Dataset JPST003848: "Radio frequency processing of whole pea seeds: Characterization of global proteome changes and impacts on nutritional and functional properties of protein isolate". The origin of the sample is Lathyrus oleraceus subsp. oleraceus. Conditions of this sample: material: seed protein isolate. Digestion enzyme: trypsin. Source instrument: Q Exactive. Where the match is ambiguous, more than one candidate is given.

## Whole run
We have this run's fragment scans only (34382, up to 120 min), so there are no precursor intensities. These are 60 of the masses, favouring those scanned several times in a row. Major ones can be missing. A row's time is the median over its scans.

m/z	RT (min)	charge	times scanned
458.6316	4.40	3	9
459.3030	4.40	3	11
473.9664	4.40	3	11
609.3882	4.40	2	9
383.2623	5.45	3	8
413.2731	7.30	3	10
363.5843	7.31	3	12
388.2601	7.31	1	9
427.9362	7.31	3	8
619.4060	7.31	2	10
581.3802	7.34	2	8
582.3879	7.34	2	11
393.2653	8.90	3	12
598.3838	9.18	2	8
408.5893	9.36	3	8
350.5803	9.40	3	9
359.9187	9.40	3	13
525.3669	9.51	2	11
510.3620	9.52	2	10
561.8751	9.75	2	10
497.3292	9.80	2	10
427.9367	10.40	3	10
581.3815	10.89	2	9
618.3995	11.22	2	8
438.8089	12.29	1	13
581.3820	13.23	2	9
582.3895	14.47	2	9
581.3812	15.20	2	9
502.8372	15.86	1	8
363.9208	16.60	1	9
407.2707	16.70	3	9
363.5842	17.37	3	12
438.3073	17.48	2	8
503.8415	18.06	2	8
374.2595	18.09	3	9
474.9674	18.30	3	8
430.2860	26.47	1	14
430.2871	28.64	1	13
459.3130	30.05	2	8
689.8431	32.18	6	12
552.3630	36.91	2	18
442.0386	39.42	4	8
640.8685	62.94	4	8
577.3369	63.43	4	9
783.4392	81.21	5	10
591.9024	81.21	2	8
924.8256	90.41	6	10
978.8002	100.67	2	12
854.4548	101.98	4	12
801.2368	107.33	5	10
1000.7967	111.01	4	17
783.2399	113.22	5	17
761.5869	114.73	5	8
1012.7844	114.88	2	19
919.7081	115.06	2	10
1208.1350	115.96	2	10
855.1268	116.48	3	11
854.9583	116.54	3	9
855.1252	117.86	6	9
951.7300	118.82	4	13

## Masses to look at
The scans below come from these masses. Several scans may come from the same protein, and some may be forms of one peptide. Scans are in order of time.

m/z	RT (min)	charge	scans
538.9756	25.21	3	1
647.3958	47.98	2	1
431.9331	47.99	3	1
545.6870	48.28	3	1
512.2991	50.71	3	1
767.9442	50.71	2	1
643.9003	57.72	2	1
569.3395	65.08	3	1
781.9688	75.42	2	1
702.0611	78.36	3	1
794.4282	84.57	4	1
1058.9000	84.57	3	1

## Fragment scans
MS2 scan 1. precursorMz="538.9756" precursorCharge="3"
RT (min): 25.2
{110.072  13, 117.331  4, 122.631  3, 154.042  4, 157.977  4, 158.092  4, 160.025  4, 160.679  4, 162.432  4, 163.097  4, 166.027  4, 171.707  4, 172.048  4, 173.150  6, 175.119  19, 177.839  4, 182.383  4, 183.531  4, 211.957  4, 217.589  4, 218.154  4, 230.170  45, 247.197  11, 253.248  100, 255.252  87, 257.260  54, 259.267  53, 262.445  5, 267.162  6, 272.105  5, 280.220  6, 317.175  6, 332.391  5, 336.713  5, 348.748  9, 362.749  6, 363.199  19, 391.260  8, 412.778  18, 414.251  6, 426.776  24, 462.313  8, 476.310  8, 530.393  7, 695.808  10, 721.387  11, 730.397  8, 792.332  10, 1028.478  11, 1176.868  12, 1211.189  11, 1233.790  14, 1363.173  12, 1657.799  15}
Assignments: 110.07 -> Imm-H | 158.09 -> y1-NH3+ | 175.12 -> y1+ | 230.17 -> tag ion | 362.75 -> b2++ | 363.20 -> y3+ | 391.26 -> b3++ | 426.78 -> b4++ | 476.31 -> b5++ | 1028.48 -> y9+
Peptide: (+229.16)-K(+229.16)HGAVWDTSR
Confidence in the match: 99%
Other contenders: -
Protein: Expansin-like A2 (KIW84_074091, A0A9D4ZY63)

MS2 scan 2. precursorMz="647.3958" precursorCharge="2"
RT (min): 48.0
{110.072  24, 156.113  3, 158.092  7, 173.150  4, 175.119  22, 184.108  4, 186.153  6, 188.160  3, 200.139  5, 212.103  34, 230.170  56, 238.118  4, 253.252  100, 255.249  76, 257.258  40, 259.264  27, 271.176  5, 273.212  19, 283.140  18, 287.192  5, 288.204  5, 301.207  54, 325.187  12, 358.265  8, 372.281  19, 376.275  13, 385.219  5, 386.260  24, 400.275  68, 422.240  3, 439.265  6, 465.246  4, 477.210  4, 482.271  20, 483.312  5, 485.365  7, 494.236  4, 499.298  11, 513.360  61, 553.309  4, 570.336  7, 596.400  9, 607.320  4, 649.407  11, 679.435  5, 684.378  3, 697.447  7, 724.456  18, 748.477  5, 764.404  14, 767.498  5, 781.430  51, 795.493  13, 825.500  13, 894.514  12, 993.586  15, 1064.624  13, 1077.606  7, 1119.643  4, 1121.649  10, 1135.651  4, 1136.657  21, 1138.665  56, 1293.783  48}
Assignments: 158.09 -> y1-NH3+ | 175.12 -> y1+ | 230.17 -> tag ion | 271.18 -> y2-NH3+ | 273.21 -> a1+ | 283.14 -> PNA internal | 288.20 -> y2+ | 301.21 -> b1+ | 325.19 -> IPN internal | 372.28 -> a2+ | 385.22 -> y3-NH3+ | 400.28 -> b2+ | 482.27 -> y4-NH3+ | 485.37 -> a3+ | 494.24 -> PNAPN internal | 499.30 -> y4+ | 513.36 -> b3+ | 553.31 -> y5-NH3+ | 570.34 -> y5+ | 607.32 -> PNAPNL internal | 684.38 -> y6+ | 724.46 -> b5+ | 764.40 -> y7-NH3+ | 767.50 -> a6+ | 781.43 -> y7+ | 795.49 -> b6+ | 894.51 -> y8+ | 993.59 -> y9+ | 1293.78 -> parent+
Peptide: (+229.16)-AVIPNAPNLR
Confidence in the match: 99%
Other contenders: -
Protein: Mitochondrial peripheral inner membrane protein (KIW84_051391, A0A9D4WPD0)

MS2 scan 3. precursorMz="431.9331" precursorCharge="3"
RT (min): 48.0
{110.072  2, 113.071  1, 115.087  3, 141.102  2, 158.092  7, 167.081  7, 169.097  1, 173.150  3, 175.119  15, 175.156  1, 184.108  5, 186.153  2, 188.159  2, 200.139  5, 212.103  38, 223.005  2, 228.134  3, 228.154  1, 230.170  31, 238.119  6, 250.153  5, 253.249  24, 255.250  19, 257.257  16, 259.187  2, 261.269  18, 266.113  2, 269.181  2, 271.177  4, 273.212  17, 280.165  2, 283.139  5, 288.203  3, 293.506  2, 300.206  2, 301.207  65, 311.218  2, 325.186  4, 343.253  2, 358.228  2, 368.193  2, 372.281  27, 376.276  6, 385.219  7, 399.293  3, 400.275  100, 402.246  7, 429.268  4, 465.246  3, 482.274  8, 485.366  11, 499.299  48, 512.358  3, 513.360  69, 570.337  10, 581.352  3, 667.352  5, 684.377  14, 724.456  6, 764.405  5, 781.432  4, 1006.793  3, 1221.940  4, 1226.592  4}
The same neutral mass as scan 2, at another charge and at about the same time. Shared peaks include that scan's b3+, b5+, y1+, y2+, y4+, y5+, y6+ and y7+.
Assignments: 141.10 -> AP-CO internal | 158.09 -> y1-NH3+ | 169.10 -> AP internal | 175.12 -> y1+ | 184.11 -> PN-CO internal | 200.14 -> NL-CO internal | 212.10 -> PN internal | 228.13 -> NL internal | 230.17 -> tag ion | 250.15 -> y4++ | 271.18 -> y2-NH3+ | 273.21 -> a1+ | 283.14 -> PNA internal | 288.20 -> y2+ | 301.21 -> b1+ | 325.19 -> IPN internal | 372.28 -> a2+ | 385.22 -> y3-NH3+ | 400.28 -> b2+ | 402.25 -> y3+ | 482.27 -> y4-NH3+ | 485.37 -> a3+ | 499.30 -> y4+ | 513.36 -> b3+ | 570.34 -> y5+ | 667.35 -> y6-NH3+ | 684.38 -> y6+ | 724.46 -> b5+ | 764.41 -> y7-NH3+ | 781.43 -> y7+
Peptide: (+229.16)-AVIPNAPNLR
Confidence in the match: 99%
Other contenders: -
Protein: Mitochondrial peripheral inner membrane protein (KIW84_051391, A0A9D4WPD0)

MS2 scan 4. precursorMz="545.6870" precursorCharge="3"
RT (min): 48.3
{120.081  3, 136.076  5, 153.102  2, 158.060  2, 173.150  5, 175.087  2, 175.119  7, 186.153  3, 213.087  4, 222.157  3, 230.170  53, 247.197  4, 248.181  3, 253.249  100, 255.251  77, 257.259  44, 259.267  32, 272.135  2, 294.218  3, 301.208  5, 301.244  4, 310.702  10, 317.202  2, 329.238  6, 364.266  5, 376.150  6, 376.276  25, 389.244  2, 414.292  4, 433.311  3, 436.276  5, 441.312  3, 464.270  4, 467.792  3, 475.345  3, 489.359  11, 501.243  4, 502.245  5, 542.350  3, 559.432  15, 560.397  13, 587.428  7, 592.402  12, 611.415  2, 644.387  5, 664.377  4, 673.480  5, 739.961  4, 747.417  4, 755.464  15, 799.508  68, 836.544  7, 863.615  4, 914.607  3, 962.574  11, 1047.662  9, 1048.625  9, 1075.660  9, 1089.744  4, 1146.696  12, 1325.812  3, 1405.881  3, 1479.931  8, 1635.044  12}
Assignments: 136.08 -> Imm-Y | 230.17 -> tag ion | 294.22 -> b1++ | 376.15 -> PDY internal | 376.28 -> y1+ | 489.36 -> y2+ | 559.43 -> a1+ | 560.40 -> y3+ | 587.43 -> b1+ | 673.48 -> y4+ | 799.51 -> b3+ | 836.54 -> y5+ | 962.57 -> b4+ | 1047.66 -> a5+ | 1048.63 -> y7+ | 1075.66 -> b5+ | 1146.70 -> b6+ | 1635.04 -> parent+
Peptide: (+229.16)-K(+229.16)PDYLAIK(+229.16)
Confidence in the match: 99%
Other contenders: -
Protein: Expansin-like A2 (KIW84_074091, A0A9D4ZY63)

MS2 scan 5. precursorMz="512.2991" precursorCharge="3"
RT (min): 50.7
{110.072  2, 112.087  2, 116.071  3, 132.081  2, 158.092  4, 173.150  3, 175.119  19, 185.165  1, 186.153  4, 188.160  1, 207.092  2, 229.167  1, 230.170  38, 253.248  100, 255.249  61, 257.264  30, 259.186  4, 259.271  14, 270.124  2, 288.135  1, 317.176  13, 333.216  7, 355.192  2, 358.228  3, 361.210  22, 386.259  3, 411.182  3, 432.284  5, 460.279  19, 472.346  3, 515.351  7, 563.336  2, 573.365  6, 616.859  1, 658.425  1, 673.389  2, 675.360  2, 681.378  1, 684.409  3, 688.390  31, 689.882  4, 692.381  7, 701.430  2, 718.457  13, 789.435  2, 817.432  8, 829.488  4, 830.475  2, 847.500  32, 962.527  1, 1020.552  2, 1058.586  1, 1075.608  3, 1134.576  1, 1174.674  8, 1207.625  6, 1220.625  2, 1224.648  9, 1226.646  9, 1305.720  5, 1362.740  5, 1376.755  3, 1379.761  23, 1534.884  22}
Assignments: 112.09 -> Imm-R-NH3 | 158.09 -> y1-NH3+ | 175.12 -> y1+ | 230.17 -> tag ion | 333.22 -> a1+ | 361.21 -> b1+ | 432.28 -> a2+ | 460.28 -> b2+ | 515.35 -> y2-NH3+ | 573.37 -> b3+ | 673.39 -> EWK(+229.16) internal | 688.39 -> b4+ | 701.43 -> y3-NH3+ | 718.46 -> y3+ | 789.44 -> a5+ | 817.43 -> b5+ | 829.49 -> y4-H2O+ | 830.48 -> y4-NH3+ | 847.50 -> y4+ | 962.53 -> y5+ | 1058.59 -> y6-NH3+ | 1075.61 -> y6+ | 1174.67 -> y7+ | 1534.88 -> parent+
Peptide: (+229.16)-MVLDEWK(+229.16)R
Confidence in the match: 99%
Other contenders: -
Protein: Elongation factor 1-gamma (KIW84_040009, A0A9D4X517)

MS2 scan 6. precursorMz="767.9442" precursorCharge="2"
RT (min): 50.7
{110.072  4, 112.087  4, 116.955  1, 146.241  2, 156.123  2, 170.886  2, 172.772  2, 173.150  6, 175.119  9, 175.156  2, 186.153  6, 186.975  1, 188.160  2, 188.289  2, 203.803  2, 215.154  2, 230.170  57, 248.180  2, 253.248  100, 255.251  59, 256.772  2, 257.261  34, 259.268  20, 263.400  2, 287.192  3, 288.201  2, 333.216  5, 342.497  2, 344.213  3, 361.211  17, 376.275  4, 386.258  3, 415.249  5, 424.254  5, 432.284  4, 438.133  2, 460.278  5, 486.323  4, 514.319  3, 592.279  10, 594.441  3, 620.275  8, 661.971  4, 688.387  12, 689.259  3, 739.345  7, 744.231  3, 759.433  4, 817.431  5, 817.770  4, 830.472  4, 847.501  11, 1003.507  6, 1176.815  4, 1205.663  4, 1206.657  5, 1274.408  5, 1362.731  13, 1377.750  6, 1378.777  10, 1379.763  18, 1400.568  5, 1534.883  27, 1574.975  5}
Same neutral mass as scan 5, in a different charge state and at about the same time. Shared peaks include scan 5's b1+, b2+, b4+, b5+, y1+ and y4+.
Assignments: 112.09 -> Imm-R-NH3 | 175.12 -> y1+ | 230.17 -> tag ion | 333.22 -> a1+ | 361.21 -> b1+ | 415.25 -> y4-H2O++ | 424.25 -> y4++ | 432.28 -> a2+ | 460.28 -> b2+ | 688.39 -> b4+ | 759.43 -> parent-NH3++ | 817.43 -> b5+ | 830.47 -> y4-NH3+ | 847.50 -> y4+ | 1003.51 -> b6+ | 1534.88 -> parent+
Peptide: (+229.16)-MVLDEWK(+229.16)R
Confidence in the match: 98%
Other contenders: -
Protein: Elongation factor 1-gamma (KIW84_040009, A0A9D4X517)

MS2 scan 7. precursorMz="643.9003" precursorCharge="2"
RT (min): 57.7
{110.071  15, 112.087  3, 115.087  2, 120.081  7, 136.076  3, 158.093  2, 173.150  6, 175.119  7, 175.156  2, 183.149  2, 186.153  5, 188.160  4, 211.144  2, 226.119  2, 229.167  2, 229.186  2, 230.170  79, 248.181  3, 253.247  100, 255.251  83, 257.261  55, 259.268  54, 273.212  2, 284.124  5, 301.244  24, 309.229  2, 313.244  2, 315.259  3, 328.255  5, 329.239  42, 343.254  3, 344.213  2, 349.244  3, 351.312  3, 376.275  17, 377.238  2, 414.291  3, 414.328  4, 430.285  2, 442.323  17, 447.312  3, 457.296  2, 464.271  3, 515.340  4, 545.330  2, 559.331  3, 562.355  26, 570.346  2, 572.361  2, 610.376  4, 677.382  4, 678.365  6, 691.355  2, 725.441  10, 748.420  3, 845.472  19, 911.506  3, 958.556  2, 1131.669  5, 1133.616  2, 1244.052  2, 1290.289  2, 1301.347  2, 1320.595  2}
Assignments: 230.17 -> tag ion | 284.12 -> PAD internal | 301.24 -> a1+ | 329.24 -> b1+ | 376.28 -> y1+ | 414.33 -> a2+ | 442.32 -> b2+ | 545.33 -> y2-NH3+ | 562.36 -> y2+ | 677.38 -> y3+ | 725.44 -> b5+ | 748.42 -> y4+ | 845.47 -> y5+ | 958.56 -> y6+
Peptide: (+229.16)-VLPADWK(+229.16)
Confidence in the match: 99%
Other contenders: -
Protein: Expansin-like A2 (KIW84_074091, A0A9D4ZY63)

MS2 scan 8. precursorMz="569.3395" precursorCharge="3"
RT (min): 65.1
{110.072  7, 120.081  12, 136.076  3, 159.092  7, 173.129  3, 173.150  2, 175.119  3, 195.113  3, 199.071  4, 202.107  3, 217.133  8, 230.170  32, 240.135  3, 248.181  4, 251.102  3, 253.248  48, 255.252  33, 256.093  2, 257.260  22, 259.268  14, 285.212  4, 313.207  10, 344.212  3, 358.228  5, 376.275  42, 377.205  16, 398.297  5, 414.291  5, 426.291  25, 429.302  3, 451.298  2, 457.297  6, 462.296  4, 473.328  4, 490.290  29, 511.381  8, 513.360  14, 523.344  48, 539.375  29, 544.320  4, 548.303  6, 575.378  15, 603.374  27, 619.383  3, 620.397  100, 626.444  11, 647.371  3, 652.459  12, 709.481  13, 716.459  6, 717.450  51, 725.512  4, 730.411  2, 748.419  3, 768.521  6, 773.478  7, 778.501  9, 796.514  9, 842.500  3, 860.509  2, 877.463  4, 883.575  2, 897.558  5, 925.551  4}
Assignments: 120.08 -> Imm-F | 195.11 -> PP internal | 230.17 -> tag ion | 376.28 -> y1+ | 377.21 -> b1+ | 426.29 -> b2-CH4SO+ | 462.30 -> a2+ | 490.29 -> b2+ | 523.34 -> y2+ | 539.38 -> b3-CH4SO+ | 575.38 -> a3+ | 603.37 -> b3+ | 620.40 -> y3+ | 652.46 -> b4-CH4SO+ | 709.48 -> b5-CH4SO+ | 716.46 -> b4+ | 717.45 -> y4+ | 773.48 -> b5+ | 796.51 -> b6-CH4SO+ | 842.50 -> b6-H2O+ | 860.51 -> b6+ | 925.55 -> b7-CH4SO+
Peptide: (+229.16)-M(+15.99)LIIGSEPPFK(+229.16)
Confidence in the match: 99%
Other contenders: -
Protein: Elongation factor 1-gamma (KIW84_040009, A0A9D4X517)

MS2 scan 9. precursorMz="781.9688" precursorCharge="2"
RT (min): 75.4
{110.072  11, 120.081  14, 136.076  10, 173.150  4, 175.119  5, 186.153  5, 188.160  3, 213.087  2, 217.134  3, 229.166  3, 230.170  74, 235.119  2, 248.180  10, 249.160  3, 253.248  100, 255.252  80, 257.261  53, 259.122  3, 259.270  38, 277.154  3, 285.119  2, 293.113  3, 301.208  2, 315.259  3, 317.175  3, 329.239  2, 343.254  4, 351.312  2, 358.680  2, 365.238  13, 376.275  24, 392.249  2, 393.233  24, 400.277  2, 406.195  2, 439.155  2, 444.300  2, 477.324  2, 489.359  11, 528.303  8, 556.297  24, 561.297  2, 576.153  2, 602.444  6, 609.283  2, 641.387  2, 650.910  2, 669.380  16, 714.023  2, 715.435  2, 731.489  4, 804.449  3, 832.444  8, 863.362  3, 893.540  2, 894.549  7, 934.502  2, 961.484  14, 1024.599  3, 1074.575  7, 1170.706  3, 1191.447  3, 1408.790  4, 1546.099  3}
Assignments: 136.08 -> Imm-Y | 230.17 -> tag ion | 365.24 -> a1+ | 376.28 -> y1+ | 393.23 -> b1+ | 406.20 -> IYE internal | 489.36 -> y2+ | 528.30 -> a2+ | 556.30 -> b2+ | 602.44 -> y3+ | 641.39 -> a3+ | 669.38 -> b3+ | 731.49 -> y4+ | 804.45 -> a4+ | 832.44 -> b4+ | 894.55 -> y5+ | 961.48 -> b5+ | 1074.58 -> b6+ | 1170.71 -> y7+
Peptide: (+229.16)-YYIYELLK(+229.16)
Confidence in the match: 99%
Other contenders: -
Protein: Casein kinase II subunit alpha (KIW84_042525, A0A9D4XBE4)

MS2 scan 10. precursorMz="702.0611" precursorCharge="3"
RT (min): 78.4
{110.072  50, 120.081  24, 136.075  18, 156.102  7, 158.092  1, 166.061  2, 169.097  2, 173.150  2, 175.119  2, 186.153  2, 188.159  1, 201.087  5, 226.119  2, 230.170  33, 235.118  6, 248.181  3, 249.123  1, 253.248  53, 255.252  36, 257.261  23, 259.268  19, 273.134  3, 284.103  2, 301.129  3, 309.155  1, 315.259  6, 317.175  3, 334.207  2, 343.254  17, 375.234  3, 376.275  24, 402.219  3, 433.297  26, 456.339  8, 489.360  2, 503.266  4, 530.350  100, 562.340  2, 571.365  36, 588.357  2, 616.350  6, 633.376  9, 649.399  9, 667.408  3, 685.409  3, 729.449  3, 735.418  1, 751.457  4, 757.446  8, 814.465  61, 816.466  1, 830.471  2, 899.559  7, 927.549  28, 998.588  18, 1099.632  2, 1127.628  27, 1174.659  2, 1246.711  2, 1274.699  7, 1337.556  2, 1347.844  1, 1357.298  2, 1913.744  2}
Assignments: 110.07 -> Imm-H | 120.08 -> Imm-F | 136.08 -> Imm-Y | 201.09 -> AE internal | 230.17 -> tag ion | 235.12 -> HP internal | 273.13 -> YH-CO internal | 301.13 -> YH internal | 315.26 -> a1+ | 334.21 -> y4++ | 343.25 -> b1+ | 376.28 -> y1+ | 433.30 -> y2+ | 456.34 -> b2+ | 530.35 -> y3+ | 571.37 -> b3+ | 649.40 -> y4-H2O+ | 667.41 -> y4+ | 729.45 -> a4+ | 757.45 -> b4+ | 814.47 -> b5+ | 830.47 -> y5+ | 899.56 -> a6+ | 927.55 -> b6+ | 998.59 -> b7+ | 1099.63 -> a8+ | 1127.63 -> b8+ | 1274.70 -> b9+
Peptide: (+229.16)-LIDWGLAEFYHPGK(+229.16)
Confidence in the match: 99%
Other contenders: -
Protein: Casein kinase II subunit alpha (KIW84_042525, A0A9D4XBE4)

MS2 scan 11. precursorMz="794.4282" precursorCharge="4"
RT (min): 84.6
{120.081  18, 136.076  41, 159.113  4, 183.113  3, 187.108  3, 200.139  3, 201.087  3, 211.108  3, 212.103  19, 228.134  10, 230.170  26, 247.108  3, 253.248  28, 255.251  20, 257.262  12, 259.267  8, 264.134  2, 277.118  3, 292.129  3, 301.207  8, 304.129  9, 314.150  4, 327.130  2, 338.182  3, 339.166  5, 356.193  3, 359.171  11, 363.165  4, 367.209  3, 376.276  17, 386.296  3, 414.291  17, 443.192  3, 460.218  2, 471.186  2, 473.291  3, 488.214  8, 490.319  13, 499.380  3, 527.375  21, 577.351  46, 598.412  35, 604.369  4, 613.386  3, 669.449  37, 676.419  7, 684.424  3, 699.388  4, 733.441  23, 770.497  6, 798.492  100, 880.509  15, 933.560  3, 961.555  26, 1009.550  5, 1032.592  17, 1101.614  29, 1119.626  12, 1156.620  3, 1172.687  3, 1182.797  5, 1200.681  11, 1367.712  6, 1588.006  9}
Assignments: 120.08 -> Imm-F | 136.08 -> Imm-Y | 159.11 -> SV-CO internal | 187.11 -> SV internal | 200.14 -> VQ-CO internal | 201.09 -> AE internal | 212.10 -> PN internal | 228.13 -> VQ internal | 230.17 -> tag ion | 264.13 -> QY-CO internal | 277.12 -> FE internal | 292.13 -> QY internal | 301.21 -> b1+ | 356.19 -> QVQ internal | 359.17 -> PNF internal | 363.17 -> QYA internal | 376.28 -> y1+ | 386.30 -> a2+ | 414.29 -> b2+ | 460.22 -> QYAP internal | 473.29 -> y2-NH3+ | 488.21 -> PNFE internal | 490.32 -> y2+ | 499.38 -> a3+ | 527.38 -> b3+ | 577.35 -> y3+ | 598.41 -> b4+ | 669.45 -> b5+ | 676.42 -> y4+ | 733.44 -> y5+ | 770.50 -> a6+ | 798.49 -> b6+ | 880.51 -> y6+ | 933.56 -> a7+ | 961.56 -> b7+ | 1009.55 -> y7+ | 1032.59 -> b8+ | 1101.61 -> b9-H2O+ | 1119.63 -> b9+ | 1156.62 -> y8+ | 1200.68 -> b10-H2O+ | 1367.71 -> y10+
Peptide: (+229.16)-ALIAAEYASVQVQYAPNFEFGVSNK(+229.16)
Confidence in the match: 99%
Other contenders: -
Protein: Elongation factor 1-gamma (KIW84_040009, A0A9D4X517)

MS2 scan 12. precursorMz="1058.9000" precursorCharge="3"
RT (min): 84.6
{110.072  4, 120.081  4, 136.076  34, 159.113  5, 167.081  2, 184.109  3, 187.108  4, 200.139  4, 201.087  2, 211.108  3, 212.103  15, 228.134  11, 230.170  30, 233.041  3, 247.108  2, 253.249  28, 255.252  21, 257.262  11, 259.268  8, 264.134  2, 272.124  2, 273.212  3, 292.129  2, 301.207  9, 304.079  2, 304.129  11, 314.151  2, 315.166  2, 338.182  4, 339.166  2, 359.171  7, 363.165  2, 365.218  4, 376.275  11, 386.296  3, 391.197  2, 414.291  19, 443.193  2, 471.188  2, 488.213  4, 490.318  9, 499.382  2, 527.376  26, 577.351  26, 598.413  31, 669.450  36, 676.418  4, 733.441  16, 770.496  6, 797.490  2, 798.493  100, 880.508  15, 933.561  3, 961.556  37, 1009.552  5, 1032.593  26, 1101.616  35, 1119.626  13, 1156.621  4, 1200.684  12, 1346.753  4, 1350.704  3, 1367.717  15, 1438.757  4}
Same neutral mass as scan 11, at another charge and at about the same time. Shared peaks include scan 11's y2+, y3+, y4+, y5+, y6+, y7+, y8+ and y10+.
Assignments: 120.08 -> Imm-F | 136.08 -> Imm-Y | 159.11 -> SV-CO internal | 184.11 -> PN-CO internal | 187.11 -> SV internal | 200.14 -> VQ-CO internal | 201.09 -> AE internal | 212.10 -> PN internal | 228.13 -> VQ internal | 230.17 -> tag ion | 264.13 -> QY-CO internal | 272.12 -> AAE internal | 273.21 -> a1+ | 292.13 -> QY internal | 301.21 -> b1+ | 315.17 -> SVQ internal | 359.17 -> PNF internal | 363.17 -> QYA internal | 376.28 -> y1+ | 386.30 -> a2+ | 391.20 -> VQY internal | 414.29 -> b2+ | 488.21 -> PNFE internal | 490.32 -> y2+ | 499.38 -> a3+ | 527.38 -> b3+ | 577.35 -> y3+ | 598.41 -> b4+ | 669.45 -> b5+ | 676.42 -> y4+ | 733.44 -> y5+ | 770.50 -> a6+ | 798.49 -> b6+ | 880.51 -> y6+ | 933.56 -> a7+ | 961.56 -> b7+ | 1009.55 -> y7+ | 1032.59 -> b8+ | 1101.62 -> b9-H2O+ | 1119.63 -> b9+ | 1156.62 -> y8+ | 1200.68 -> b10-H2O+ | 1346.75 -> b11+ | 1367.72 -> y10+ | 1438.76 -> y11+
Peptide: (+229.16)-ALIAAEYASVQVQYAPNFEFGVSNK(+229.16)
Confidence in the match: 99%
Other contenders: -
Protein: Elongation factor 1-gamma (KIW84_040009, A0A9D4X517)

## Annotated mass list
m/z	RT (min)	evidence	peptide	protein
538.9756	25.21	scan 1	(+229.16)-K(+229.16)HGAVWDTSR	Expansin-like A2 (A0A9D4ZY63)
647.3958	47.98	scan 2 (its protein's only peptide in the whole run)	(+229.16)-AVIPNAPNLR	Mitochondrial peripheral inner membrane protein (A0A9D4WPD0) (rests on one peptide)
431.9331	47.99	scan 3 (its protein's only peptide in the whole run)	(+229.16)-AVIPNAPNLR	Mitochondrial peripheral inner membrane protein (A0A9D4WPD0) (rests on one peptide)
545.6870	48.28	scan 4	(+229.16)-K(+229.16)PDYLAIK(+229.16)	Expansin-like A2 (A0A9D4ZY63)
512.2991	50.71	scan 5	(+229.16)-MVLDEWK(+229.16)R	Elongation factor 1-gamma (A0A9D4X517)
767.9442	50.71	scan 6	(+229.16)-MVLDEWK(+229.16)R	Elongation factor 1-gamma (A0A9D4X517)
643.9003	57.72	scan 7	(+229.16)-VLPADWK(+229.16)	Expansin-like A2 (A0A9D4ZY63)
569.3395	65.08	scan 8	(+229.16)-M(+15.99)LIIGSEPPFK(+229.16)	Elongation factor 1-gamma (A0A9D4X517)
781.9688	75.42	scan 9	(+229.16)-YYIYELLK(+229.16)	Casein kinase II subunit alpha (A0A9D4XBE4)
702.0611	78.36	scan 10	(+229.16)-LIDWGLAEFYHPGK(+229.16)	Casein kinase II subunit alpha (A0A9D4XBE4)
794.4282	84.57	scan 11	(+229.16)-ALIAAEYASVQVQYAPNFEFGVSNK(+229.16)	Elongation factor 1-gamma (A0A9D4X517)
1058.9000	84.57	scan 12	(+229.16)-ALIAAEYASVQVQYAPNFEFGVSNK(+229.16)	Elongation factor 1-gamma (A0A9D4X517)

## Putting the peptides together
- Scans 1, 4 and 7: 3 peptides of Expansin-like A2 (KIW84_074091, A0A9D4ZY63). These scans cover residues 161-168, 197-206 and 232-238 of its 265 residues.
- Scans 5, 6, 8, 11 and 12: 3 peptides of Elongation factor 1-gamma (KIW84_040009, A0A9D4X517). These scans cover residues 17-41, 265-272 and 339-349 of its 413 residues.
- Scans 9 and 10: 2 peptides of Casein kinase II subunit alpha (KIW84_042525, A0A9D4XBE4). These scans cover residues 219-226 and 257-270 of its 422 residues.